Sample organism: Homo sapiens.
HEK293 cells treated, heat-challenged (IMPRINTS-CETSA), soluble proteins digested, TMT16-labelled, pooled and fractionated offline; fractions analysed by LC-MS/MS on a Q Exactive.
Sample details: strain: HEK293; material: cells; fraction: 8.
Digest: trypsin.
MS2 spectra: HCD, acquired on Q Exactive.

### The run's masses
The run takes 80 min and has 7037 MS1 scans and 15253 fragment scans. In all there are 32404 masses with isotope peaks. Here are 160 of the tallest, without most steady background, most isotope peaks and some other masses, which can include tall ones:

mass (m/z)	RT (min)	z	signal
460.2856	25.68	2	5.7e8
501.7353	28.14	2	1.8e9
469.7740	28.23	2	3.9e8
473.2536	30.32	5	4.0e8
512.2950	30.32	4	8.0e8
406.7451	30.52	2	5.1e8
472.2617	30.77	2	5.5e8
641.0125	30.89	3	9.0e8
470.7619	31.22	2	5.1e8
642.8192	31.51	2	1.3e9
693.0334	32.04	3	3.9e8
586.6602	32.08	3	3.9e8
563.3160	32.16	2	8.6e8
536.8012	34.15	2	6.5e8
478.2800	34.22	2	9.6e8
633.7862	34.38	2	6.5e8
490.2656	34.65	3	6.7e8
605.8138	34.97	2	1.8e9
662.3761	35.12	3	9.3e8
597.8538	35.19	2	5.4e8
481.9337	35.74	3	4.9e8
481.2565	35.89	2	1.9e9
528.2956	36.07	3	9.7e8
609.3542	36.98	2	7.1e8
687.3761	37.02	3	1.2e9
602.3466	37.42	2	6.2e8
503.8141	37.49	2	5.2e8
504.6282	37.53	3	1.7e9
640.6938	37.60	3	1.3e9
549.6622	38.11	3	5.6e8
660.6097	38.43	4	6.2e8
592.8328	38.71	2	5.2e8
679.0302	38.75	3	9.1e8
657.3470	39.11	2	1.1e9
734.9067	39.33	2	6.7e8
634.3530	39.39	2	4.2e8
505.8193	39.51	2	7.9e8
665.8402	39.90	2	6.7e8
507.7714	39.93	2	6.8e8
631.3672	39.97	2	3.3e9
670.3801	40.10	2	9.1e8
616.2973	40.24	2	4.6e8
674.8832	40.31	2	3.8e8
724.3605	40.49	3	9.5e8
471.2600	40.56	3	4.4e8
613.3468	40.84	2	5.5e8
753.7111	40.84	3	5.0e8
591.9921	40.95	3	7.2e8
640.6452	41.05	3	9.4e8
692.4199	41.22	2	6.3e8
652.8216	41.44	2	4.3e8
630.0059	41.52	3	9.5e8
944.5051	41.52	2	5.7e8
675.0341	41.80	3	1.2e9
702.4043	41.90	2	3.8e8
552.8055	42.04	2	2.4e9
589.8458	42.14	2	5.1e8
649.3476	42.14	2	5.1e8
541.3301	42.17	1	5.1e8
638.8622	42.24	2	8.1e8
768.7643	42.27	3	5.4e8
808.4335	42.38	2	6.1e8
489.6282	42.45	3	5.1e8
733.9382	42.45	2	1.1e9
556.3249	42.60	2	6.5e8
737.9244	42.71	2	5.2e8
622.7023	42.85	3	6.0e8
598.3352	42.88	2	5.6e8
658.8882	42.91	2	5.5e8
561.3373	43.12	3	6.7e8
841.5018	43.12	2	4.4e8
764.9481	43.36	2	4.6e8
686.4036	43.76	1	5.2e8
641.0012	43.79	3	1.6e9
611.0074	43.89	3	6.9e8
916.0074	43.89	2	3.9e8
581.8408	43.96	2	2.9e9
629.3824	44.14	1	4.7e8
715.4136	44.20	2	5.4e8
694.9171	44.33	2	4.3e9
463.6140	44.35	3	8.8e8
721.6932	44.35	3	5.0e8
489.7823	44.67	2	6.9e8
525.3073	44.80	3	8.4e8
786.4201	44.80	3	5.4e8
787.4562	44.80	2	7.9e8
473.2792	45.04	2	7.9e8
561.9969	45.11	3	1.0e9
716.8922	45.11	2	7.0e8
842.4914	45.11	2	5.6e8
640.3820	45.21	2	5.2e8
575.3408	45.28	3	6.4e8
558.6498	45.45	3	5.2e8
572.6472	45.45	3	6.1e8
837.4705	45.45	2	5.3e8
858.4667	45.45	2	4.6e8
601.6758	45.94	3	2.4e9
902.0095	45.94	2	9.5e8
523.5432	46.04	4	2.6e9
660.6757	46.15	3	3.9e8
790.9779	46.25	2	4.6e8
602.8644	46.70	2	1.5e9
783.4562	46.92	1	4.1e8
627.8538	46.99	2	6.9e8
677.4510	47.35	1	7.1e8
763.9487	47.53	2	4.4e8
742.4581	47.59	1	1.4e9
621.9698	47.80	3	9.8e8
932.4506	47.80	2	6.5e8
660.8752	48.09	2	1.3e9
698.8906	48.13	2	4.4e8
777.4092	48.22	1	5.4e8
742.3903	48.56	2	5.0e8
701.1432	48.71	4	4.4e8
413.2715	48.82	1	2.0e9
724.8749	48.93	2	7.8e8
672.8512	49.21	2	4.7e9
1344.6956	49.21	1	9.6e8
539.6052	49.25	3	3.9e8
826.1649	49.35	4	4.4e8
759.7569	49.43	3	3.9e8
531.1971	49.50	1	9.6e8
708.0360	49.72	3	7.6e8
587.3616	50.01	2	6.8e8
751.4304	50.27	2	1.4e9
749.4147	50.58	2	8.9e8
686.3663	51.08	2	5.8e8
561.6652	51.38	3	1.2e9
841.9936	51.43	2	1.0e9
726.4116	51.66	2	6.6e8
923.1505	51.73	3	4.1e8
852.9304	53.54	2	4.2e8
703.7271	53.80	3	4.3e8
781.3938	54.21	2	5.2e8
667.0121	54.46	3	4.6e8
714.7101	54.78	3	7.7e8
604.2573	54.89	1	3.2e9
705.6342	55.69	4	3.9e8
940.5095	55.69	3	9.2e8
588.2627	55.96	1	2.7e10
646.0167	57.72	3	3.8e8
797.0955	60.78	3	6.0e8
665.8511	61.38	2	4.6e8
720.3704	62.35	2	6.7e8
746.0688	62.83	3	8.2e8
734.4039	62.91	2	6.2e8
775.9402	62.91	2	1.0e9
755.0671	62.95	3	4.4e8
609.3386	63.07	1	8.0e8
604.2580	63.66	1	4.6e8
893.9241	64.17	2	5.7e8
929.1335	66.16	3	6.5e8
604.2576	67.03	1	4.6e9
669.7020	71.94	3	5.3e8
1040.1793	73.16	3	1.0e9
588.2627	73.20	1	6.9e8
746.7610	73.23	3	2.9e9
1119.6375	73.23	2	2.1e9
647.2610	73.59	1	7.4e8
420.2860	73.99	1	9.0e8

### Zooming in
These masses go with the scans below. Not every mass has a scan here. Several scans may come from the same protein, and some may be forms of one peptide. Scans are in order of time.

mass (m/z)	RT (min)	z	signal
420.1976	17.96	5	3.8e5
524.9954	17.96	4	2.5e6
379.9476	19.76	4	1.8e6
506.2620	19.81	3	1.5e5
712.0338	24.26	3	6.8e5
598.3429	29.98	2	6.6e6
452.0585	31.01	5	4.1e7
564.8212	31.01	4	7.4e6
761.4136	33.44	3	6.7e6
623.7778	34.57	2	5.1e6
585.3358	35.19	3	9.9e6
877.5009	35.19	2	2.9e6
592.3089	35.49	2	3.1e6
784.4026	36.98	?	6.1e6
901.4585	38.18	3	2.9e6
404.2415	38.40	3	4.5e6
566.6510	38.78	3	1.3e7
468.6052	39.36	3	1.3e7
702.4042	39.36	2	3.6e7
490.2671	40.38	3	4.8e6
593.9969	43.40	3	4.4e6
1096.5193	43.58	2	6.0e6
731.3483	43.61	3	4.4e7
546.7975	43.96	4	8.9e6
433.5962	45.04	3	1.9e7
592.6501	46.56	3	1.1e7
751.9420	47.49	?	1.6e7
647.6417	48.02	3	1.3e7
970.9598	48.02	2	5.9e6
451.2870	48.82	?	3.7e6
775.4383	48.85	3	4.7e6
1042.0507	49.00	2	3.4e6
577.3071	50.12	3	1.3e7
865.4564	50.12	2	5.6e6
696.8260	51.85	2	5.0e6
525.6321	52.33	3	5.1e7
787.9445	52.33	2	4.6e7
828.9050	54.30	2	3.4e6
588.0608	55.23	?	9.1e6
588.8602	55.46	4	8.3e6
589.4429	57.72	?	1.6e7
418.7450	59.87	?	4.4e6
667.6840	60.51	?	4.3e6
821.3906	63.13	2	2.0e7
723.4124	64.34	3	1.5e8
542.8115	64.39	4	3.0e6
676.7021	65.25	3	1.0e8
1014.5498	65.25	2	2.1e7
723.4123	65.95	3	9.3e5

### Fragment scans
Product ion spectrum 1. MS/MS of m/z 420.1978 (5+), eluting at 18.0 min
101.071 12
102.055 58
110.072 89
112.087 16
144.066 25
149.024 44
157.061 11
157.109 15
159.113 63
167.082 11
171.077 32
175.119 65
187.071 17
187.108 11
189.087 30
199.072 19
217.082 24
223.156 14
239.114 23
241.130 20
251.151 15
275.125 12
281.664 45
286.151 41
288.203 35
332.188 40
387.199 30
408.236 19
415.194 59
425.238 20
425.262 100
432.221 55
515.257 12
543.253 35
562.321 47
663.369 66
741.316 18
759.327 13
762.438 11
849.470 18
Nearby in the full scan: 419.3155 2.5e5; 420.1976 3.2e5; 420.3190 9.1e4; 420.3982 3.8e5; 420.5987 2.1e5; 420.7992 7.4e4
Marked peaks: 425.262 y3, 110.072 imm H, 663.369 y5, 175.119 y1, 159.113 SV-CO internal, 415.194 b3, 102.055 imm E, 562.321 y4, 281.664 y4++, 286.151 b2, 332.188 y5++, 288.203 y2, 543.253 b4, 171.077 TS-H2O internal, 189.087 TS internal, 387.199 a3, 217.082 TD internal, 239.114 TH internal, 425.238 y7++, 199.072 TD-H2O internal, 408.236 y3-NH3, 849.470 y7, 741.316 b6-H2O, 187.071 GE internal, 112.087 imm R-NH3, 251.151 HI internal, 157.109 y1-H2O, 223.156 HI-CO internal, 759.327 b6, 101.071 imm Q, 275.125 HH internal, 515.257 a4, 762.438 y6, 187.108 SV internal
Possible peptides:
* REEQTDTSDGESVTHHIR - confident, 99%
Source protein: Guanine nucleotide-binding protein-like 1 (GNL1, P36915)

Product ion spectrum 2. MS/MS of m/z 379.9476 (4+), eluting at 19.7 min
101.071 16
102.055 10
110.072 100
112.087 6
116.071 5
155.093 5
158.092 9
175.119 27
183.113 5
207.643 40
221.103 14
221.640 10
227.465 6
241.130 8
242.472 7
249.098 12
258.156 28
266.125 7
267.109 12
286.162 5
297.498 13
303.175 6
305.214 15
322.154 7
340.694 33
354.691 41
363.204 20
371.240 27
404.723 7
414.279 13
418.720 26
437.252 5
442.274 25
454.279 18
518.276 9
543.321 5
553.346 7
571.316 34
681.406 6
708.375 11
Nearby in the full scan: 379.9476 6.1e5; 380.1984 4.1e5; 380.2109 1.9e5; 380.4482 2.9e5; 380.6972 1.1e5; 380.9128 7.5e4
Marked peaks: 110.072 imm H, 354.691 b3++, 571.316 b2, 258.156 y2-CH4SO, 371.240 y3-CH4SO, 175.119 y1, 418.720 b4++, 442.274 b1, 101.071 imm Q, 305.214 tag ion, 414.279 a1, 249.098 EH-H2O internal, 267.109 EH internal, 708.375 b3, 221.640 b1++, 102.055 imm E, 158.092 y1-NH3, 518.276 y4-CH4SO, 266.125 HQ internal, 322.154 y2, 112.087 imm R-NH3, 543.321 a2, 286.162 b2++
Possible peptides:
* (tmtpro)-HEHQVM(ox)LM(ox)R - confident, 99%
Source protein: Non-POU domain-containing octamer-binding protein (NONO, Q15233)

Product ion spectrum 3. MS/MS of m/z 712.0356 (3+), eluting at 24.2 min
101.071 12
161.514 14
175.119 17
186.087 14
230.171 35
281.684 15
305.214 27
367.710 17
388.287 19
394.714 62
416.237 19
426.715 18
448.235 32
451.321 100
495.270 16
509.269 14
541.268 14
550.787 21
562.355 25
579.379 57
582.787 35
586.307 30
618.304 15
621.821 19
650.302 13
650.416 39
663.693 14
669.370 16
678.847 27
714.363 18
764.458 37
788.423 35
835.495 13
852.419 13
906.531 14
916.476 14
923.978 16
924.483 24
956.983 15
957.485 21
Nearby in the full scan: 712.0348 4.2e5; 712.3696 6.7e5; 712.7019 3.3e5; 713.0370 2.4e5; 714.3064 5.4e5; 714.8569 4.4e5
Marked peaks: 451.321 y1, 579.379 y2, 650.416 y3, 764.458 y4, 788.423 b4-CH4SO, 305.214 tag ion, 426.715 b4++, 916.476 b5-CH4SO, 906.531 y6, 541.268 b6++, 852.419 b4, 650.302 b8++, 835.495 y5, 101.071 imm Q
Possible peptides:
* (tmtpro)-REM(ox)DQTM(ox)AANAQK(tmtpro) - confident, 99%
Source protein: UMP-CMP kinase (CMPK1, P30085)

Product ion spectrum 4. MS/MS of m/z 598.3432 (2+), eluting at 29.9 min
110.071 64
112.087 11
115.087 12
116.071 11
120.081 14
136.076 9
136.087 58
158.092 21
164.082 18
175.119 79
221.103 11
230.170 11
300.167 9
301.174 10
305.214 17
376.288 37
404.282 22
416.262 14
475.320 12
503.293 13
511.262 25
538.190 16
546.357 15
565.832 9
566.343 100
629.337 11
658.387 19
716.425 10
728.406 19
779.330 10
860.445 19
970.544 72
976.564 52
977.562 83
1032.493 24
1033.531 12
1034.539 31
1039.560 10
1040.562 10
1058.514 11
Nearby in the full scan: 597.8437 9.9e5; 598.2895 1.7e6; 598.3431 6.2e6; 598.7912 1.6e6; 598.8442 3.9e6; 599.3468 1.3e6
Marked peaks: 566.343 prec-CH4SO++, 175.119 y1, 376.288 a1, 404.282 b1, 158.092 y1-NH3, 728.406 y8-CH4SO, 305.214 tag ion, 546.357 b3, 416.262 y4, 503.293 y5, 475.320 b2, 112.087 imm R-NH3, 716.425 b5-CH4SO, 300.167 y3-NH3
Possible peptides:
* (tmtpro)-VAAM(ox)SVAAR - confident, 99%
Source protein: Pre-mRNA-splicing factor ATP-dependent RNA helicase DHX16 (DHX16, O60231)

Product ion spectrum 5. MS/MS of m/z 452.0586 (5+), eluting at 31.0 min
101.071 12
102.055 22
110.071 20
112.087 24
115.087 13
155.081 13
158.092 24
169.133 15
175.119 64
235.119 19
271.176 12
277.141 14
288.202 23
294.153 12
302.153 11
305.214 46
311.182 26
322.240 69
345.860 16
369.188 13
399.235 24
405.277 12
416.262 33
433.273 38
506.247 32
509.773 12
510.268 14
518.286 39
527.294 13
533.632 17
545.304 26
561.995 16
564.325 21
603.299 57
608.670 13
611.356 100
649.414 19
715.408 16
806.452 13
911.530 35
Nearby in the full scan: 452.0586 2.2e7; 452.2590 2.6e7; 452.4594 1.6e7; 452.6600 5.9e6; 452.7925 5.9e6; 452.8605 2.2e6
Marked peaks: 611.356 y11++, 175.119 y1, 603.299 PHRPD internal, 305.214 tag ion, 518.286 b6++, 433.273 b1, 911.530 y8, 416.262 y3, 506.247 HRPD internal, 311.182 PGR internal, 545.304 y4, 112.087 imm R-NH3, 158.092 y1-NH3, 399.235 y3-NH3, 288.202 y2, 102.055 imm E, 564.325 PGRPVG internal, 110.071 imm H, 235.119 PH internal, 533.632 b12+++, 715.408 y6, 345.860 b6+++, 155.081 PG internal, 369.188 RPD internal, 806.452 b4-NH3, 608.670 y16+++, 527.294 y4-H2O, 509.773 b6-NH3++, 405.277 a1, 101.071 imm Q, 271.176 y2-NH3
Possible peptides:
* (tmtpro)-QPHRPDPGRPVGLEQLR - confident, 99%
Source protein: Acireductone dioxygenase (ADI1, Q9BV57)

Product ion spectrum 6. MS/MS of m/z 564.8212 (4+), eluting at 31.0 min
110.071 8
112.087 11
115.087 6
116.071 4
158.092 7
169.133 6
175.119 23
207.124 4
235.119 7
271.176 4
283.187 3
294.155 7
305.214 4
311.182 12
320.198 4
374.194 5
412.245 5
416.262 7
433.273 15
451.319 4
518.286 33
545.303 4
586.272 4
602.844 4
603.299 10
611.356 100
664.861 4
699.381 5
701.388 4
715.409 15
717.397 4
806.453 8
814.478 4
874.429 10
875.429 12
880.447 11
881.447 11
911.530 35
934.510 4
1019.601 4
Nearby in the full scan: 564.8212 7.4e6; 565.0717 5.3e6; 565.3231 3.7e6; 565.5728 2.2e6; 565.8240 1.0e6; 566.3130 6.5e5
Same neutral mass as scan 5, at another charge and at about the same time. Shared peaks include scan 5's b1, b6++, y1, y3, y4, y6, y8 and y11++.
Marked peaks: 611.356 y11++, 911.530 y8, 518.286 b6++, 175.119 y1, 715.409 y6, 433.273 b1, 311.182 PGR internal, 112.087 imm R-NH3, 603.299 PHRPD internal, 806.453 b4-NH3, 110.071 imm H, 158.092 y1-NH3, 235.119 PH internal, 416.262 y3, 412.245 b4++, 602.844 y11-NH3++, 664.861 b9-NH3++, 814.478 y7, 545.303 y4, 717.397 y13++, 207.124 PH-CO internal, 305.214 tag ion, 271.176 y2-NH3
Possible peptides:
* (tmtpro)-QPHRPDPGRPVGLEQLR - confident, 99%
Source protein: Acireductone dioxygenase (ADI1, Q9BV57)

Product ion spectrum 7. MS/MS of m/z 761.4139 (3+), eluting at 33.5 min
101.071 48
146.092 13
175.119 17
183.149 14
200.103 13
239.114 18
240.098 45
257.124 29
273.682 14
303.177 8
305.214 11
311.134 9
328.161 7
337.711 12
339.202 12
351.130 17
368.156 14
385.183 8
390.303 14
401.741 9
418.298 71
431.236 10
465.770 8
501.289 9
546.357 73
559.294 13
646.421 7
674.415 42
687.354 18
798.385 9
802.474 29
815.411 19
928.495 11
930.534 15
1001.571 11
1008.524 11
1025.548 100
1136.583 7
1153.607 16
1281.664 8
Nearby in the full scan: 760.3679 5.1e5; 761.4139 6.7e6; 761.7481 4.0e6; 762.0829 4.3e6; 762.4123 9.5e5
Marked peaks: 1025.548 y8, 546.357 b2, 418.298 b1, 101.071 imm Q, 674.415 b3, 802.474 b4, 257.124 QQ internal, 815.411 y6, 687.354 y5, 175.119 y1, 1153.607 y9, 930.534 b5, 390.303 a1, 200.103 QA internal, 559.294 y4, 339.202 QPL internal, 928.495 y7, 305.214 tag ion, 1008.524 y8-NH3, 1001.571 b6, 431.236 y3, 798.385 y6-NH3, 1281.664 y10, 303.177 y2, 385.183 QQQ internal, 646.421 a3, 1136.583 y9-NH3, 328.161 QQA internal
Possible peptides:
* (tmtpro)-LQQQQAQQPLQQQQQR - confident, 99%
Source protein: Integrator complex subunit 7 (INTS7, Q9NVH2)

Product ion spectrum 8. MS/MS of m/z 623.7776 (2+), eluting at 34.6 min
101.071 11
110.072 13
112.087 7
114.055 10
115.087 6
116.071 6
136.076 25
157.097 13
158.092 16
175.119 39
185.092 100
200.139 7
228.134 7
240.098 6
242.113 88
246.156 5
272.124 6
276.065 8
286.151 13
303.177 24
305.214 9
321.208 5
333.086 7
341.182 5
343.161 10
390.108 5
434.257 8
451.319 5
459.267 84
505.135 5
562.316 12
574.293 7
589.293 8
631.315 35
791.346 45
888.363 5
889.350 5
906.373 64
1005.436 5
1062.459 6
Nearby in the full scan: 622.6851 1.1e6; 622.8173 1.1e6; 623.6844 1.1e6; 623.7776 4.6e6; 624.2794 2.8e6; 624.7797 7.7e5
Marked peaks: 185.092 b2, 242.113 b3, 459.267 y5, 906.373 y9, 791.346 y8, 175.119 y1, 631.315 y7, 303.177 y3, 158.092 y1-NH3, 157.097 a2, 286.151 y3-NH3, 114.055 b1, 343.161 AGVD internal, 276.065 DC(cam) internal, 333.086 DC(cam)G internal, 574.293 y6, 228.134 AGV internal, 112.087 imm R-NH3, 272.124 GVD internal, 1062.459 y11, 888.363 y9-H2O, 246.156 y2, 390.108 C(cam)GDG internal, 341.182 b4, 1005.436 y10, 889.350 y9-NH3
Possible peptides:
* (ac)-AAGVDC(cam)GDGVGAR - confident, 99%
Source protein: Ribonuclease H2 subunit B (RNASEH2B, Q5TBB1)

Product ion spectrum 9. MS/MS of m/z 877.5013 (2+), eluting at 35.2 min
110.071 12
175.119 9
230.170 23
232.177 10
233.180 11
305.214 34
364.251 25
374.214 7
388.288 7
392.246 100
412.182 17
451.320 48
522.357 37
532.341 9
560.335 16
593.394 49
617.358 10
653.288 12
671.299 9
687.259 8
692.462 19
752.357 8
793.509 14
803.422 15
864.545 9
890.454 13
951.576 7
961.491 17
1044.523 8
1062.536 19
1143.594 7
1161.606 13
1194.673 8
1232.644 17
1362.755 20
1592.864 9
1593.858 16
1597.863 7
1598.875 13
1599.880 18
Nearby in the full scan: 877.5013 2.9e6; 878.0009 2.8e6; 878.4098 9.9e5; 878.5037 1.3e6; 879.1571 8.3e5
Marked peaks: 392.246 b1, 593.394 y3, 451.320 y1, 522.357 y2, 305.214 tag ion, 364.251 a1, 1362.755 y12, 1062.536 b9, 692.462 y4, 412.182 PAGGE internal, 961.491 b8, 1232.644 b11, 560.335 b3, 803.422 b6, 793.509 y5, 1161.606 b10, 890.454 b7, 617.358 b4, 864.545 y6, 532.341 a3, 1044.523 b9-H2O, 1194.673 y10, 951.576 y7, 1143.594 b10-H2O
Possible peptides:
* (tmtpro)-SPAGGESATVAAK(tmtpro) - confident, 99%
Source protein: N-alpha-acetyltransferase 30 (NAA30, Q147X3)

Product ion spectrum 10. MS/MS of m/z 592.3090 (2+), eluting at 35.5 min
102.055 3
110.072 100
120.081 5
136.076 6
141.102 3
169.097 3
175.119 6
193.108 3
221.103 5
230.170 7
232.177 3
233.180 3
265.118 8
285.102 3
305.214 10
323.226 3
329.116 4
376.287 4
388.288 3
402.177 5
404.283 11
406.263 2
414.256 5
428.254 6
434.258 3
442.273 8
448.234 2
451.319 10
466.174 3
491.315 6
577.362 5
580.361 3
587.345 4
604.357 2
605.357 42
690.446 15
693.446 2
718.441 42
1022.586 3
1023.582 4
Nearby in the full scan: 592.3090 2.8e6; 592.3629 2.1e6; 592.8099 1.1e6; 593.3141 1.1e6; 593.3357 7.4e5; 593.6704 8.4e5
Marked peaks: 110.072 imm H, 718.441 b4, 605.357 b3, 690.446 a4, 404.283 b1, 305.214 tag ion, 265.118 y2-CH4SO, 428.254 b5++, 136.076 imm Y, 491.315 b2, 577.362 a3, 402.177 y3-CH4SO, 587.345 b3-H2O, 329.116 y2, 376.287 a1, 466.174 y3, 285.102 HM(ox) internal
Possible peptides:
* (tmtpro)-VSNLHM(ox)Y - fairly confident, 95%
Source protein: Translation initiation factor eIF2B subunit epsilon (EIF2B5, Q13144)

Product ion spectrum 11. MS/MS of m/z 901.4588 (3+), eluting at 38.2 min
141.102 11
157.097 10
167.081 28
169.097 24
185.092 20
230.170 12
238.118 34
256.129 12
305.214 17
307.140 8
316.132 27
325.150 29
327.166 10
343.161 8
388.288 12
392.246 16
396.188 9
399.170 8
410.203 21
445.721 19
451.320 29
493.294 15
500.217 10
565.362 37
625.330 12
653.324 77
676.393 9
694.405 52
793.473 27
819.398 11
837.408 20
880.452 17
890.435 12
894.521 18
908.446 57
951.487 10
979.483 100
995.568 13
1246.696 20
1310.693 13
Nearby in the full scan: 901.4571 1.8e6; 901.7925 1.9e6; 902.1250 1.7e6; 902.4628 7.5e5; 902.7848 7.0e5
Marked peaks: 979.483 b7, 653.324 b3, 908.446 b6, 694.405 y3, 565.362 y2, 238.118 PSA-H2O internal, 325.150 VEN-H2O internal, 451.320 y1, 167.081 PS-H2O internal, 316.132 PAM(ox) internal, 793.473 y4, 169.097 AP internal, 837.408 b5, 185.092 PS internal, 1246.696 y9-CH4SO, 894.521 y5, 305.214 tag ion, 880.452 a6, 392.246 b1, 493.294 b2, 995.568 y6, 1310.693 y9, 256.129 PSA internal, 625.330 a3, 890.435 b6-H2O, 819.398 b5-H2O, 141.102 AP-CO internal, 157.097 PS-CO internal, 951.487 a7, 327.166 PSAA internal, 676.393 y3-H2O, 343.161 VEN internal
Possible peptides:
* (tmtpro)-STC(cam)PSAAPSASAPAM(ox)TTVENK(tmtpro) - confident, 99%
Source protein: Cytospin-A (SPECC1L, Q69YQ0)

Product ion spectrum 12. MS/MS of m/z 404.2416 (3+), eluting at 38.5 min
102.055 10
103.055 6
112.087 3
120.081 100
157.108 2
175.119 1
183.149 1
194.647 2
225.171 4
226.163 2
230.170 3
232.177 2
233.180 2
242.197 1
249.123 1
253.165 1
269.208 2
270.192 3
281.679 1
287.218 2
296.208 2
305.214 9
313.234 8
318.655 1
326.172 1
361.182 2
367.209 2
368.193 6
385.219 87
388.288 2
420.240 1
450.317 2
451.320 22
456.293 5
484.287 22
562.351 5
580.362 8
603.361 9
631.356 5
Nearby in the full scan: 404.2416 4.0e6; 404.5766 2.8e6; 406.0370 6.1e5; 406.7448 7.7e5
Marked peaks: 120.081 imm F, 385.219 b3, 484.287 b4, 451.320 y1, 102.055 imm E, 305.214 tag ion, 603.361 a5, 580.362 y2, 368.193 b3-NH3, 562.351 y2-H2O, 631.356 b5, 456.293 a4, 112.087 imm R-NH3, 270.192 b2, 226.163 y1++, 367.209 b3-H2O, 242.197 a2, 281.679 y2-H2O++, 253.165 b2-NH3
Possible peptides:
* RLDVFEK(tmtpro) - confident, 98%
Source protein: 26S proteasome non-ATPase regulatory subunit 1 (PSMD1, Q99460)

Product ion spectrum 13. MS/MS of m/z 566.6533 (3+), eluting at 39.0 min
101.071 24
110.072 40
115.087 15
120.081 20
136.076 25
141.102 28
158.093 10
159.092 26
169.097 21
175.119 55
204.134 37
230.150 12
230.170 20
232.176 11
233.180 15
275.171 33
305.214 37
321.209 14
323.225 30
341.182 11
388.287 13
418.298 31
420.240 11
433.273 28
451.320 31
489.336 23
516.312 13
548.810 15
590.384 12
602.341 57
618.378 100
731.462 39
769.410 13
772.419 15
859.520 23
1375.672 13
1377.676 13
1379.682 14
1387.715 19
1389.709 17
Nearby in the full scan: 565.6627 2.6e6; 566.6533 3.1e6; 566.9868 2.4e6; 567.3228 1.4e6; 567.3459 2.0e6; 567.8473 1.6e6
Marked peaks: 602.341 y4, 175.119 y1, 305.214 tag ion, 159.092 imm W, 101.071 imm Q, 548.810 b4++, 420.240 b1, 158.093 y1-NH3
Possible peptides:
* (tmtpro)-DK(tmtpro)EDQWIR - fairly confident, 90%
Source protein: Acireductone dioxygenase (ADI1, Q9BV57)

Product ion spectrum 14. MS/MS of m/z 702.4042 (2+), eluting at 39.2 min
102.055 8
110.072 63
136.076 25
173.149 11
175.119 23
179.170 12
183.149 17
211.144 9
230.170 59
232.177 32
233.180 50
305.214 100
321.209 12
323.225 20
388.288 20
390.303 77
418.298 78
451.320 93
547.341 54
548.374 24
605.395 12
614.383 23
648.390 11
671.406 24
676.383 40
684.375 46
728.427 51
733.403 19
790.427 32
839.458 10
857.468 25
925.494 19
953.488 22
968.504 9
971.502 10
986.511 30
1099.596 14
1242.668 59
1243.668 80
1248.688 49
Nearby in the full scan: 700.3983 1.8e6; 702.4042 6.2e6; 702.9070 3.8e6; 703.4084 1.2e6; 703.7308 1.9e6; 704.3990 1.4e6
Marked peaks: 305.214 tag ion, 451.320 y1, 418.298 b1, 390.303 a1, 547.341 b2, 728.427 y4, 676.383 b3, 790.427 b5, 986.511 y6, 136.076 imm Y, 857.468 y5, 671.406 y3, 614.383 y2, 953.488 b6, 733.403 b4, 925.494 a6, 648.390 a3, 839.458 y5-H2O, 968.504 y6-H2O, 102.055 imm E
Possible peptides:
* (tmtpro)-IEEGGYK(tmtpro) - confident, 99%
Source protein: NAD-capped RNA hydrolase NUDT12 (NUDT12, Q9BQG2)

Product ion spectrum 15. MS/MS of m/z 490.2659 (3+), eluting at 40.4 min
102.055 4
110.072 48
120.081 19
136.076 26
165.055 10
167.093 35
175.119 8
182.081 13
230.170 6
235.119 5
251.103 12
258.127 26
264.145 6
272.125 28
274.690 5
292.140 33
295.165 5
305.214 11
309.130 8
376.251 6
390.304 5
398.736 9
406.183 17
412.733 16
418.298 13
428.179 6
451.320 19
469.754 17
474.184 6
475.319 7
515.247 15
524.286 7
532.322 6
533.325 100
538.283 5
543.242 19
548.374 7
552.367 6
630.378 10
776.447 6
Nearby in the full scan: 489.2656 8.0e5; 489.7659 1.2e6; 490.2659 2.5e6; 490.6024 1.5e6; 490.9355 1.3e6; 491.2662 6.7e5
Marked peaks: nothing assigned
Possible peptides: no reliable match

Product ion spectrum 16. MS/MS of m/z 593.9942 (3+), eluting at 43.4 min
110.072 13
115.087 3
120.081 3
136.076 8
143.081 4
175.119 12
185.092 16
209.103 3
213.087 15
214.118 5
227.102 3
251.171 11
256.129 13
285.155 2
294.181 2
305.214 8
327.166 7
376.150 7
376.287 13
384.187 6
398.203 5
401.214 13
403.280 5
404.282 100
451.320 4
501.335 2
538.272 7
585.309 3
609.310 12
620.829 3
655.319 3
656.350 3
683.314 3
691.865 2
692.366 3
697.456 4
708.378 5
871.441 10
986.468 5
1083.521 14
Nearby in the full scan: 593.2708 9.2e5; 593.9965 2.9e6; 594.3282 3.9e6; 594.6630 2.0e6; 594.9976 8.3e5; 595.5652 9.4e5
Marked peaks: 404.282 b1, 185.092 PD-CO internal, 213.087 PD internal, 1083.521 y9, 376.287 a1, 401.214 y3, 110.072 imm H, 609.310 y5, 175.119 y1, 871.441 y7, 305.214 tag ion, 136.076 imm Y, 538.272 y4, 376.150 PDY internal, 384.187 y3-NH3, 986.468 y8, 708.378 y6, 697.456 b4, 227.102 PE internal, 683.314 PDYVAH internal, 209.103 AH internal, 294.181 PPV internal, 501.335 b2
Possible peptides:
* (tmtpro)-VPPVPDYVAHPER - confident, 99%
Source protein: U5 small nuclear ribonucleoprotein TSSC4 (TSSC4, Q9Y5U2)

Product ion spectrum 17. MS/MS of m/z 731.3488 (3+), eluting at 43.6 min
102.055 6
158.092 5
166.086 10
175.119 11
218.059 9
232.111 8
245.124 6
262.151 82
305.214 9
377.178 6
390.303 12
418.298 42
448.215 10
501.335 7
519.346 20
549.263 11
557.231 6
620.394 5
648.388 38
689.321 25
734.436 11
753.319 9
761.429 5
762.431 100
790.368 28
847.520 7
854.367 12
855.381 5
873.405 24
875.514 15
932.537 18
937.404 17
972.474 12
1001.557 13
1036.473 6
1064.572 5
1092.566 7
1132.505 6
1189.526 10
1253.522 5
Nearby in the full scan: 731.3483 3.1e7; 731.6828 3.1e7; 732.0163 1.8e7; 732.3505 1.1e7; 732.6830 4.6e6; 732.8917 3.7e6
Marked peaks: 762.431 b4, 262.151 y2, 418.298 b1, 648.388 b3, 790.368 y8-CH4SO, 689.321 y7-CH4SO, 519.346 b2, 932.537 b6, 937.404 y9-CH4SO, 875.514 b5, 390.303 a1, 854.367 y8, 549.263 y5, 734.436 a4, 175.119 y1, 448.215 y4, 753.319 y7, 305.214 tag ion, 218.059 GC(cam) internal, 501.335 b2-H2O, 847.520 a5, 1092.566 b7, 377.178 y3, 245.124 y2-NH3, 1036.473 y10-CH4SO, 102.055 imm E, 1064.572 a7, 158.092 y1-NH3, 1253.522 y12-CH4SO, 620.394 a3
Possible peptides:
* (tmtpro)-ITENIGC(cam)VM(ox)TGM(ox)TADSR - confident, 99%
Source protein: Proteasome subunit alpha type-6 (PSMA6, P60900)

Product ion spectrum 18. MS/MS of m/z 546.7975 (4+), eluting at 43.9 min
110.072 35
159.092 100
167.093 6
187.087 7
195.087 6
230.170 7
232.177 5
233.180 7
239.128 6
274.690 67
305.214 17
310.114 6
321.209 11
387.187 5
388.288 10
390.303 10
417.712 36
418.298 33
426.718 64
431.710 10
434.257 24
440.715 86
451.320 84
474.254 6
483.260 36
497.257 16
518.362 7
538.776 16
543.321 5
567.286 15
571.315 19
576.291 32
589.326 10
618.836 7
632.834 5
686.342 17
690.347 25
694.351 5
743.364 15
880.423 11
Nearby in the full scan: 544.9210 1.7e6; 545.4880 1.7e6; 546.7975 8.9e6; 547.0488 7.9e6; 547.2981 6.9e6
Marked peaks: 159.092 imm W, 440.715 b5++, 451.320 y1, 274.690 y2++, 110.072 imm H, 576.291 b8++, 690.347 b10++, 434.257 b1, 571.315 b2, 686.342 b3, 305.214 tag ion, 497.257 b6++, 538.776 b7-H2O++, 743.364 b4, 567.286 b8-H2O++, 880.423 b5, 431.710 b5-H2O++, 310.114 HN(deam)G internal, 195.087 GH internal, 167.093 GH-CO internal, 543.321 a2, 387.187 TGID internal, 632.834 b9++
Possible peptides:
* (tmtpro)-EHN(deam)GHITGIDWAPK(tmtpro) - confident, 99%
Source protein: Actin-related protein 2/3 complex subunit 1A (ARPC1A, Q92747)

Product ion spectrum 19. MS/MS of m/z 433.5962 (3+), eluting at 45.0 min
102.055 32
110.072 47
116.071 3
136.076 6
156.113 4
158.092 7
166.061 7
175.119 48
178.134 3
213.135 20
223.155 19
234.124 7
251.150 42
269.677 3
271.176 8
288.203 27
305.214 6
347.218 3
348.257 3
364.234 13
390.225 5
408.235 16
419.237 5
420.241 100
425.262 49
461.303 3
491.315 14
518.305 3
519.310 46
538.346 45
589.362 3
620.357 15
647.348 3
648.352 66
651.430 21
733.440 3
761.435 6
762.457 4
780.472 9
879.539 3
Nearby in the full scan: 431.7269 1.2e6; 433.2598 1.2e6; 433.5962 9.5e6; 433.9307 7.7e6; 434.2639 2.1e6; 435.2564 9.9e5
Marked peaks: 420.241 b1, 648.352 b3, 425.262 y3, 175.119 y1, 110.072 imm H, 519.310 b2, 538.346 y4, 251.150 LH internal, 102.055 imm E, 288.203 y2, 651.430 y5, 213.135 y3++, 223.155 LH-CO internal, 408.235 y3-NH3, 620.357 a3, 491.315 a2, 364.234 ILH internal, 780.472 y6, 271.176 y2-NH3, 158.092 y1-NH3, 305.214 tag ion, 761.435 b4, 762.457 y6-H2O, 269.677 y4++, 733.440 a4, 879.539 y7
Possible peptides:
* (tmtpro)-DVEILHLR - confident, 99%
Source protein: Cytospin-A (SPECC1L, Q69YQ0)

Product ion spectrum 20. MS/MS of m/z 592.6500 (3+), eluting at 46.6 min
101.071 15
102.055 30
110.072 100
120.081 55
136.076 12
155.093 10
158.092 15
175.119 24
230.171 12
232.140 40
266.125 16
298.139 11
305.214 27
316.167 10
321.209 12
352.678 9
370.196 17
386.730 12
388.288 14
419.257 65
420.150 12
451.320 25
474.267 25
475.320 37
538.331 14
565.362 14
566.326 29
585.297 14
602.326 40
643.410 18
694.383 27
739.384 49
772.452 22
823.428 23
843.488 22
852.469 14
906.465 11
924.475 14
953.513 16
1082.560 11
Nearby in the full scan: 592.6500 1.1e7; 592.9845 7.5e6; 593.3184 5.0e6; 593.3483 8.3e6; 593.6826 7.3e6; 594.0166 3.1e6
Marked peaks: 110.072 imm H, 419.257 b1, 120.081 imm F, 739.384 y6, 602.326 y5, 232.140 y2, 102.055 imm E, 566.326 b2, 305.214 tag ion, 694.383 b3, 474.267 y4, 175.119 y1, 823.428 b4, 370.196 y6++, 953.513 y8, 266.125 HQ internal, 101.071 imm Q, 158.092 y1-NH3, 585.297 y5-NH3, 924.475 b5, 852.469 y7, 538.331 a2, 1082.560 y9, 906.465 b5-H2O
Possible peptides:
* (tmtpro)-NFQETIHQLEGR - confident, 99%
Source protein: TNF receptor-associated factor 6 (TRAF6, Q9Y4K3)

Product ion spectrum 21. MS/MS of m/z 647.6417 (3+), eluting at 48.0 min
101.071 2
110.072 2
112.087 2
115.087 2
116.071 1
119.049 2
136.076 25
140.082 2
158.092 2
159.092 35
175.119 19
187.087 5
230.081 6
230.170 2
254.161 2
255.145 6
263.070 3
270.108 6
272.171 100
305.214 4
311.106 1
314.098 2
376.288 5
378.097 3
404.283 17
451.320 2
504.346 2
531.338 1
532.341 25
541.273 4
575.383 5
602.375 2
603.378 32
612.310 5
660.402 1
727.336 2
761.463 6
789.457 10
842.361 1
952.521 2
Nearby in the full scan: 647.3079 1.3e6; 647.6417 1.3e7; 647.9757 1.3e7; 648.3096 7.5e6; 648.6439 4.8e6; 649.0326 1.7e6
Marked peaks: 272.171 y2, 159.092 imm W, 603.378 b3, 136.076 imm Y, 532.341 b2, 175.119 y1, 404.283 b1, 789.457 b4, 255.145 y2-NH3, 270.108 PGD internal, 761.463 a4, 376.288 a1, 612.310 y6, 575.383 a3, 305.214 tag ion, 541.273 y5, 378.097 M(ox)DD internal, 263.070 M(ox)D internal, 101.071 imm Q, 254.161 y2-H2O, 158.092 y1-NH3, 504.346 a2, 952.521 b5, 112.087 imm R-NH3, 727.336 y7, 311.106 YM(ox) internal, 842.361 y8
Possible peptides:
* (tmtpro)-VQAWYM(ox)DDAPGDPR - confident, 99%
Source protein: Acireductone dioxygenase (ADI1, Q9BV57)

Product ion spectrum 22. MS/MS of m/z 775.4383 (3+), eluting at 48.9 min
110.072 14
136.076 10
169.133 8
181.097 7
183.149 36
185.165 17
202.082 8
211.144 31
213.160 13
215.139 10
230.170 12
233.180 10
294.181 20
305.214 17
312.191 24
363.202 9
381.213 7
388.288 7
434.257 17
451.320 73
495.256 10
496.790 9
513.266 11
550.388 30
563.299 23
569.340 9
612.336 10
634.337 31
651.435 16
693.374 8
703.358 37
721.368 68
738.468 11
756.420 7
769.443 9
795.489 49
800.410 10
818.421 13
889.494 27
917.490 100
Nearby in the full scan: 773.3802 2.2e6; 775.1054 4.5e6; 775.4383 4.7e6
Marked peaks: 917.490 b6, 451.320 y1, 721.368 b4, 795.489 y5, 703.358 b4-H2O, 183.149 PL-CO internal, 634.337 b3, 211.144 PL internal, 550.388 y2, 889.494 a6, 312.191 PLT internal, 563.299 b2, 294.181 PVP internal, 305.214 tag ion, 434.257 b1, 651.435 y3, 818.421 b5, 513.266 PLTSN internal, 738.468 y4, 800.410 b5-H2O, 612.336 PLTSNV internal, 215.139 LT internal, 202.082 SN internal, 693.374 a4, 381.213 SPVP internal
Possible peptides:
* (tmtpro)-EEASPVPLTSNVGSTVK(tmtpro) via the M+1 peak - confident, 99%
Source protein: Synergin gamma (SYNRG, Q9UMZ2)

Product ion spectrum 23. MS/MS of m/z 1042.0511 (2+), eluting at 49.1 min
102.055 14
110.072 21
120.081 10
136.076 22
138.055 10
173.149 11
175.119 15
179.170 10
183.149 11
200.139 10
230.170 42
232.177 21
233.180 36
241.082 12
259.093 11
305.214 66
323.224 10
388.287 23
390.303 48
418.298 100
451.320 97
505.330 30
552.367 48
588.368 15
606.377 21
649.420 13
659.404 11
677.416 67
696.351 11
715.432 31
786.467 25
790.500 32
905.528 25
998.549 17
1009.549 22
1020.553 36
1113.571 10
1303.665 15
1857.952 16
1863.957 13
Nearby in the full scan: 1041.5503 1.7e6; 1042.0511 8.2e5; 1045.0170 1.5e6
Marked peaks: 418.298 b1, 451.320 y1, 677.416 b4, 305.214 tag ion, 390.303 a1, 552.367 y2, 1020.553 b7, 790.500 b5, 715.432 y3, 505.330 b2, 786.467 y4, 905.528 b6, 1009.549 prec-CH4SO++, 136.076 imm Y, 606.377 b3, 998.549 y6-CH4SO, 1303.665 b10-CH4SO, 588.368 b3-H2O, 102.055 imm E, 649.420 a4, 659.404 b4-H2O, 1113.571 y7-CH4SO
Possible peptides:
* (tmtpro)-ISTAIDDM(ox)EAYTK(tmtpro) via the M+1 peak - confident, 99%
Source protein: Deoxynucleoside triphosphate triphosphohydrolase SAMHD1 (SAMHD1, Q9Y3Z3)

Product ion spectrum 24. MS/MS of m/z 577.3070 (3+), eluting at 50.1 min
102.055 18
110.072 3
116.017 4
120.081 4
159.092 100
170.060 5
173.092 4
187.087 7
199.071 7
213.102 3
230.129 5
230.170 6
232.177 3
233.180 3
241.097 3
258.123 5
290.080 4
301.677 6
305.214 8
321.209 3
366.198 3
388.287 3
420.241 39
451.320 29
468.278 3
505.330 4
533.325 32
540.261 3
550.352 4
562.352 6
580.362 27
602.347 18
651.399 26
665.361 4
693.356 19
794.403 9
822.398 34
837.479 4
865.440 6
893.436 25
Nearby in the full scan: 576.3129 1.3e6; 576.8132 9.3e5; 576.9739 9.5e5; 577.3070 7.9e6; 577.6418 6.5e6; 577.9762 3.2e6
Marked peaks: 159.092 imm W, 420.241 b1, 822.398 b4, 533.325 b2, 451.320 y1, 580.362 y2, 651.399 y3, 893.436 b5, 693.356 b3, 102.055 imm E, 794.403 a4, 305.214 tag ion, 562.352 y2-H2O, 865.440 a5, 230.129 AW-CO internal, 258.123 AW internal, 837.479 y4, 290.080 C(cam)E internal, 665.361 a3, 505.330 a2
Possible peptides:
* (tmtpro)-DIC(cam)EAWAEK(tmtpro) - confident, 99%
Source protein: Guanine nucleotide-binding protein-like 1 (GNL1, P36915)

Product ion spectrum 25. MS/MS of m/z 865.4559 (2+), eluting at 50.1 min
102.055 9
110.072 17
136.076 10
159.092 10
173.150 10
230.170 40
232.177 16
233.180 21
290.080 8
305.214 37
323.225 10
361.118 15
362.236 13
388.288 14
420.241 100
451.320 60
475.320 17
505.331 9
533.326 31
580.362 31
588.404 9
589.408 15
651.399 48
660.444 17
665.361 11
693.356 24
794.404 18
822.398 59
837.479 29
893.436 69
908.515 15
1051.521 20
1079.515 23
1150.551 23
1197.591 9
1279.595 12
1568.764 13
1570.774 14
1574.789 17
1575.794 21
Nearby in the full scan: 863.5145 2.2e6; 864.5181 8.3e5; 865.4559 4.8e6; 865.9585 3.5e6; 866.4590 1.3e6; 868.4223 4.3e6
Same neutral mass as scan 24, in a different charge state and at about the same time. The peaks in common include scan 24's b2, b3, b4, b5, y1, y2, y3 and y4.
Marked peaks: 420.241 b1, 893.436 b5, 451.320 y1, 822.398 b4, 651.399 y3, 305.214 tag ion, 580.362 y2, 533.326 b2, 837.479 y4, 693.356 b3, 1079.515 b6, 1150.551 b7, 1051.521 a6, 794.404 a4, 908.515 y5, 361.118 C(cam)EA internal, 1279.595 b8, 665.361 a3, 159.092 imm W, 505.331 a2, 102.055 imm E, 1197.591 y7, 290.080 C(cam)E internal
Possible peptides:
* (tmtpro)-DIC(cam)EAWAEK(tmtpro) - confident, 99%
Source protein: Guanine nucleotide-binding protein-like 1 (GNL1, P36915)

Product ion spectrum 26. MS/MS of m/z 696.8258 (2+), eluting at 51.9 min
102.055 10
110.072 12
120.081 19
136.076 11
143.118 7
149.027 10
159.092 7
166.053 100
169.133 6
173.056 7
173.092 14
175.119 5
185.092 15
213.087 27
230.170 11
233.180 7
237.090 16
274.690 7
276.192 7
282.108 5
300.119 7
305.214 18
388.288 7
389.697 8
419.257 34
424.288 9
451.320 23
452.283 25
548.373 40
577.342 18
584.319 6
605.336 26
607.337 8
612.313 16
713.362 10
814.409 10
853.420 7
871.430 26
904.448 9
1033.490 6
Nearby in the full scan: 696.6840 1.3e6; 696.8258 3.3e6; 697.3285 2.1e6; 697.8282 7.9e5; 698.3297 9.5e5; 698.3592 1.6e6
Marked peaks: 166.053 y1, 871.430 b5, 452.283 b1, 120.081 imm F, 305.214 tag ion, 237.090 y2, 612.313 b2, 173.092 y2-CH4SO, 102.055 y1-CH4SO, 814.409 b4, 713.362 b3, 424.288 a1, 853.420 b5-H2O, 584.319 a2
Possible peptides:
* (tmtpro)-FC(cam)TTGIDGAM(ox) - confident, 99%
Source protein: Actin-related protein 2/3 complex subunit 1A (ARPC1A, Q92747)

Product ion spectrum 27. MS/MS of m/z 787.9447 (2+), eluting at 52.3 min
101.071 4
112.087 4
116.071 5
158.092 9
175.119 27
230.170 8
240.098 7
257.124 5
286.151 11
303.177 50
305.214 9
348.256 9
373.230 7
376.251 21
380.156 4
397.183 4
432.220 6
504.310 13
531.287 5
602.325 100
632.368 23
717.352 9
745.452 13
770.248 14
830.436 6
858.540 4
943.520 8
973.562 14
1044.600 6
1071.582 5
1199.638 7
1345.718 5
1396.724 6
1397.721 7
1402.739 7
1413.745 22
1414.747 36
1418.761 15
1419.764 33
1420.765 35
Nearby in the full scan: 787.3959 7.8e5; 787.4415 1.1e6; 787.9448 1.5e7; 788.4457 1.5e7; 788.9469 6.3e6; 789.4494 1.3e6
Marked peaks: 602.325 y5, 303.177 y2, 175.119 y1, 632.368 b3, 376.251 b1, 973.562 b6, 745.452 b4, 504.310 b2, 286.151 y2-NH3, 158.092 y1-NH3, 348.256 a1, 717.352 y6, 305.214 tag ion, 943.520 y8, 1199.638 y10, 1044.600 b7, 830.436 y7, 432.220 y3, 531.287 y4, 257.124 QQ internal, 1071.582 y9, 101.071 imm Q, 112.087 imm R-NH3, 858.540 b5
Possible peptides:
* (tmtpro)-AQQLLDAVEQR - confident, 99%
Source protein: Uncharacterized protein C1orf122 (C1orf122, Q6ZSJ8)

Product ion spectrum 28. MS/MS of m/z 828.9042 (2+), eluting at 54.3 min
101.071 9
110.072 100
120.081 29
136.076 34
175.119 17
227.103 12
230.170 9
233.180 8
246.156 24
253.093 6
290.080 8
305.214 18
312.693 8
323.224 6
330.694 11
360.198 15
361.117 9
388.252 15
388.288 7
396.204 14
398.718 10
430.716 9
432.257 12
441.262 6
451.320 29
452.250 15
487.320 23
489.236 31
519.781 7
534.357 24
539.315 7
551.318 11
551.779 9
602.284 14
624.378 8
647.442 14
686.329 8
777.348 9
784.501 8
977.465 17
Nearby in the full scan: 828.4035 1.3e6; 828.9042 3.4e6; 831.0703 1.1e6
Marked peaks: nothing assigned
Possible peptides: no confident match

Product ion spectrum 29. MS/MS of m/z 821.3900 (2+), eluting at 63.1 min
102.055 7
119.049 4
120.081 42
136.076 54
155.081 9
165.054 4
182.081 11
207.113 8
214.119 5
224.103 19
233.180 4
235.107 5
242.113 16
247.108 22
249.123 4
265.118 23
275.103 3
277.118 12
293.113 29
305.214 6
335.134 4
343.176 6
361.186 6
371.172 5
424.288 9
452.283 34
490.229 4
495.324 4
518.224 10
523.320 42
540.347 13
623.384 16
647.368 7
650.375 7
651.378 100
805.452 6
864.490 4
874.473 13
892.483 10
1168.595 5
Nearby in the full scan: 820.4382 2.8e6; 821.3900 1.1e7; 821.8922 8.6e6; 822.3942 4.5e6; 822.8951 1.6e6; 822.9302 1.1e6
Marked peaks: 651.378 b3, 136.076 imm Y, 523.320 b2, 120.081 imm F, 452.283 b1, 293.113 y2-H2O, 224.103 PGS-H2O internal, 623.384 a3, 242.113 PGS internal, 874.473 b6-H2O, 277.118 FE internal, 182.081 y1, 518.224 PGSFE internal, 892.483 b6, 155.081 PG internal, 424.288 a1, 207.113 SF-CO internal, 102.055 imm E, 305.214 tag ion, 805.452 b5, 235.107 SF internal, 1168.595 b8, 249.123 FE-CO internal, 864.490 a6, 495.324 a2
Possible peptides:
* (tmtpro)-FAQPGSFEYEY - confident, 99%
Source protein: Non-POU domain-containing octamer-binding protein (NONO, Q15233)

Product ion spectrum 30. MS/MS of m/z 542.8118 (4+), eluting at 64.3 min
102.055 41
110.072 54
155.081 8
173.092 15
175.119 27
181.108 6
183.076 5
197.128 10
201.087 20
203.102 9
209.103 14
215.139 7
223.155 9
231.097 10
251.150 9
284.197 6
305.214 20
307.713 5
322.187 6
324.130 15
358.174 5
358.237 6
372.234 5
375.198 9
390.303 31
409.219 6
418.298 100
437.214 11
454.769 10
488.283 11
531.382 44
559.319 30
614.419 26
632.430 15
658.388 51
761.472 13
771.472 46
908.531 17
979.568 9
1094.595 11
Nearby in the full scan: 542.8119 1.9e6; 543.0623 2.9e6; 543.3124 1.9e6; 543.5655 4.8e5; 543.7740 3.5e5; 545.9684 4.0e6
Marked peaks: 418.298 b1, 110.072 imm H, 658.388 y6, 771.472 y7, 531.382 b2, 102.055 imm E, 390.303 a1, 559.319 y5, 175.119 y1, 614.419 b3-H2O, 201.087 EA internal, 305.214 tag ion, 908.531 y8, 324.130 DAH internal, 173.092 EA-CO internal, 632.430 b3, 209.103 AH internal, 761.472 b4, 1094.595 y10, 437.214 IDAH internal, 488.283 y4, 454.769 y8++, 231.097 TE internal, 197.128 LT-H2O internal, 251.150 HL internal, 375.198 y3, 203.102 TE-CO internal, 223.155 HL-CO internal, 979.568 y9, 215.139 LT internal, 284.197 LVA internal, 322.187 AHL internal, 181.108 AH-CO internal, 358.174 y3-NH3, 183.076 EA-H2O internal
Possible peptides:
* (tmtpro)-ILTEAEIDAHLVALAER - confident, 99%
Source protein: Proteasome subunit alpha type-6 (PSMA6, P60900)

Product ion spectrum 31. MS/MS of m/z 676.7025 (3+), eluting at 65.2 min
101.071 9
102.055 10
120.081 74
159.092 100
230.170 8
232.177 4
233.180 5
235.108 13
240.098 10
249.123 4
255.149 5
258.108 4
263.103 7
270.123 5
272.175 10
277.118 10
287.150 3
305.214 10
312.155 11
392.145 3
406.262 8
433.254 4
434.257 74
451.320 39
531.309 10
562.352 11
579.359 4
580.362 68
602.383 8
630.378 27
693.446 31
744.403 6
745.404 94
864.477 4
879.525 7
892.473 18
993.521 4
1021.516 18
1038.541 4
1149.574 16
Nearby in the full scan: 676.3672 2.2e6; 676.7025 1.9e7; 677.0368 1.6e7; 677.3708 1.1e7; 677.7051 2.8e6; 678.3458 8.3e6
Marked peaks: 159.092 imm W, 745.404 b4, 120.081 imm F, 434.257 b1, 580.362 y2, 451.320 y1, 693.446 y3, 630.378 b3, 892.473 b5, 1021.516 b6, 1149.574 b7, 235.108 DF-CO internal, 562.352 y2-H2O, 312.155 PVD internal, 531.309 b2, 240.098 EQ-H2O internal, 305.214 tag ion, 277.118 FE internal, 102.055 imm E, 101.071 imm Q, 602.383 a3, 406.262 a1, 879.525 y4, 263.103 DF internal, 258.108 EQ internal, 864.477 a5, 249.123 FE-CO internal, 993.521 a6, 392.145 DFE internal
Possible peptides:
* (tmtpro)-EPVDFEQWIEK(tmtpro) - confident, 99%
Source protein: Intraflagellar transport protein 25 homolog (IFT25, Q9Y547)

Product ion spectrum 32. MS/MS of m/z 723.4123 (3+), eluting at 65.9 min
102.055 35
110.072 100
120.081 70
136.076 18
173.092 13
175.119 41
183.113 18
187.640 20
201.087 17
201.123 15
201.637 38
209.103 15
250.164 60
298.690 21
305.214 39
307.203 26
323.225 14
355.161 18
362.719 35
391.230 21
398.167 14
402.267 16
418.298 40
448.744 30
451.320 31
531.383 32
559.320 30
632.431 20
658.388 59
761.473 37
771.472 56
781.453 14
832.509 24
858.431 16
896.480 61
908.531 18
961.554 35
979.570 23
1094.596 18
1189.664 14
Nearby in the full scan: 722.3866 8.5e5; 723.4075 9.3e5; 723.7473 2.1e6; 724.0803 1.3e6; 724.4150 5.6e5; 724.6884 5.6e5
Same neutral mass as scan 30, in a different charge state, but 2 min later. Shared peaks include scan 30's b4, y1, y5, y6, y7, y8, y9 and y10.
Marked peaks: 110.072 imm H, 658.388 y6, 771.472 y7, 175.119 y1, 418.298 b1, 305.214 tag ion, 761.473 b4, 961.554 b6, 102.055 imm E, 531.383 b2, 559.320 y5, 832.509 b5, 979.570 y9, 632.431 b3, 1094.596 y10, 908.531 y8, 201.087 EA internal, 209.103 AH internal, 1189.664 b8, 173.092 EA-CO internal
Possible peptides:
* (tmtpro)-ILTEAEIDAHLVALAER - confident, 99%
Source protein: Proteasome subunit alpha type-6 (PSMA6, P60900)

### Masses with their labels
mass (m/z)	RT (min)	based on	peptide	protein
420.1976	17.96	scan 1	REEQTDTSDGESVTHHIR	GNL1
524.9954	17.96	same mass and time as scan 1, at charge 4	REEQTDTSDGESVTHHIR	GNL1
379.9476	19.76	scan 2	(tmtpro)-HEHQVM(ox)LM(ox)R	NONO
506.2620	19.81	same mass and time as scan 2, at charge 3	(tmtpro)-HEHQVM(ox)LM(ox)R	NONO
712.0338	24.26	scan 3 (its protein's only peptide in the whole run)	(tmtpro)-REM(ox)DQTM(ox)AANAQK(tmtpro)	CMPK1 (rests on one peptide)
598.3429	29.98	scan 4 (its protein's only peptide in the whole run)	(tmtpro)-VAAM(ox)SVAAR	DHX16 (rests on one peptide)
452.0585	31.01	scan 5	(tmtpro)-QPHRPDPGRPVGLEQLR	ADI1
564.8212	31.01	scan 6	(tmtpro)-QPHRPDPGRPVGLEQLR	ADI1
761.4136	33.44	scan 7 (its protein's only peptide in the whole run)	(tmtpro)-LQQQQAQQPLQQQQQR	INTS7 (rests on one peptide)
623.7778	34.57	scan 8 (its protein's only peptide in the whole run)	(ac)-AAGVDC(cam)GDGVGAR	RNASEH2B (rests on one peptide)
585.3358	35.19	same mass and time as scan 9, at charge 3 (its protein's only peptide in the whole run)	(tmtpro)-SPAGGESATVAAK(tmtpro)	NAA30 (rests on one peptide)
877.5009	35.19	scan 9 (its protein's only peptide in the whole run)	(tmtpro)-SPAGGESATVAAK(tmtpro)	NAA30 (rests on one peptide)
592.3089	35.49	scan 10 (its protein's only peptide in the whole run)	(tmtpro)-VSNLHM(ox)Y	EIF2B5 (rests on one peptide)
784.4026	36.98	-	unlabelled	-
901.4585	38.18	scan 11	(tmtpro)-STC(cam)PSAAPSASAPAM(ox)TTVENK(tmtpro)	SPECC1L
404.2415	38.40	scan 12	RLDVFEK(tmtpro)	PSMD1
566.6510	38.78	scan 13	(tmtpro)-DK(tmtpro)EDQWIR	ADI1
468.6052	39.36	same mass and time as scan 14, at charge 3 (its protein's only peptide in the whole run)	(tmtpro)-IEEGGYK(tmtpro)	NUDT12 (rests on one peptide)
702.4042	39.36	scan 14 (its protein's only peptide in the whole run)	(tmtpro)-IEEGGYK(tmtpro)	NUDT12 (rests on one peptide)
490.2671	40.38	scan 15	unlabelled	-
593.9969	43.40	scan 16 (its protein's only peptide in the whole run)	(tmtpro)-VPPVPDYVAHPER	TSSC4 (rests on one peptide)
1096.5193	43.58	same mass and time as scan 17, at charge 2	(tmtpro)-ITENIGC(cam)VM(ox)TGM(ox)TADSR	PSMA6
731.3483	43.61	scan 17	(tmtpro)-ITENIGC(cam)VM(ox)TGM(ox)TADSR	PSMA6
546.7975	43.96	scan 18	(tmtpro)-EHN(deam)GHITGIDWAPK(tmtpro)	ARPC1A
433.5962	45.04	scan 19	(tmtpro)-DVEILHLR	SPECC1L
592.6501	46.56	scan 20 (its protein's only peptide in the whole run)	(tmtpro)-NFQETIHQLEGR	TRAF6 (rests on one peptide)
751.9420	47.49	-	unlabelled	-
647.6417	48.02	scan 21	(tmtpro)-VQAWYM(ox)DDAPGDPR	ADI1
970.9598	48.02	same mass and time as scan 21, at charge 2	(tmtpro)-VQAWYM(ox)DDAPGDPR	ADI1
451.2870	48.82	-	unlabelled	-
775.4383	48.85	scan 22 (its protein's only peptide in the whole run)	(tmtpro)-EEASPVPLTSNVGSTVK(tmtpro) via the M+1 peak	SYNRG (rests on one peptide)
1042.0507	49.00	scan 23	(tmtpro)-ISTAIDDM(ox)EAYTK(tmtpro) via the M+1 peak	SAMHD1
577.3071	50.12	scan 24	(tmtpro)-DIC(cam)EAWAEK(tmtpro)	GNL1
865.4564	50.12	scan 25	(tmtpro)-DIC(cam)EAWAEK(tmtpro)	GNL1
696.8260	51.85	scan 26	(tmtpro)-FC(cam)TTGIDGAM(ox)	ARPC1A
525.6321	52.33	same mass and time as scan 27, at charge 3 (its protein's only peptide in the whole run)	(tmtpro)-AQQLLDAVEQR	C1orf122 (rests on one peptide)
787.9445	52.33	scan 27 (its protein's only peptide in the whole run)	(tmtpro)-AQQLLDAVEQR	C1orf122 (rests on one peptide)
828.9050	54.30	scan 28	unlabelled	-
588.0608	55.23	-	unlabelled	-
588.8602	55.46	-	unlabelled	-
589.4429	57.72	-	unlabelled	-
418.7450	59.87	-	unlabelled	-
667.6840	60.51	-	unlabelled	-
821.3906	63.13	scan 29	(tmtpro)-FAQPGSFEYEY	NONO
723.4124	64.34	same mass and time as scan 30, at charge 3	(tmtpro)-ILTEAEIDAHLVALAER	PSMA6
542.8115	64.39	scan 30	(tmtpro)-ILTEAEIDAHLVALAER	PSMA6
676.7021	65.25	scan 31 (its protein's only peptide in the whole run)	(tmtpro)-EPVDFEQWIEK(tmtpro)	IFT25 (rests on one peptide)
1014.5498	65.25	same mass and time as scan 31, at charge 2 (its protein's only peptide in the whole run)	(tmtpro)-EPVDFEQWIEK(tmtpro)	IFT25 (rests on one peptide)
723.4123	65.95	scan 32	(tmtpro)-ILTEAEIDAHLVALAER	PSMA6

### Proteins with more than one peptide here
- Scans 1, 24 and 25: 2 peptides of Guanine nucleotide-binding protein-like 1 (GNL1, P36915). These scans cover residues 44-61 and 477-485 of its 607 residues.
- Scans 2 and 29: 2 peptides of Non-POU domain-containing octamer-binding protein (NONO, Q15233). These scans cover residues 257-267 and 305-313 of its 471 residues.
- Scans 5, 6, 13 and 21: 3 peptides of Acireductone dioxygenase (ADI1, Q9BV57). These scans cover residues 2-32 and 109-116 of its 179 residues.
- Scans 11 and 19: 2 peptides of Cytospin-A (SPECC1L, Q69YQ0). These scans cover residues 77-97 and 196-203 of its 1117 residues.
- Scans 17, 30 and 32: 2 peptides of Proteasome subunit alpha type-6 (PSMA6, P60900). These scans cover residues 72-88 and 229-245 of its 246 residues.
- Scans 18 and 26: 2 peptides of Actin-related protein 2/3 complex subunit 1A (ARPC1A, Q92747). These scans cover residues 50-63 and 343-352 of its 370 residues.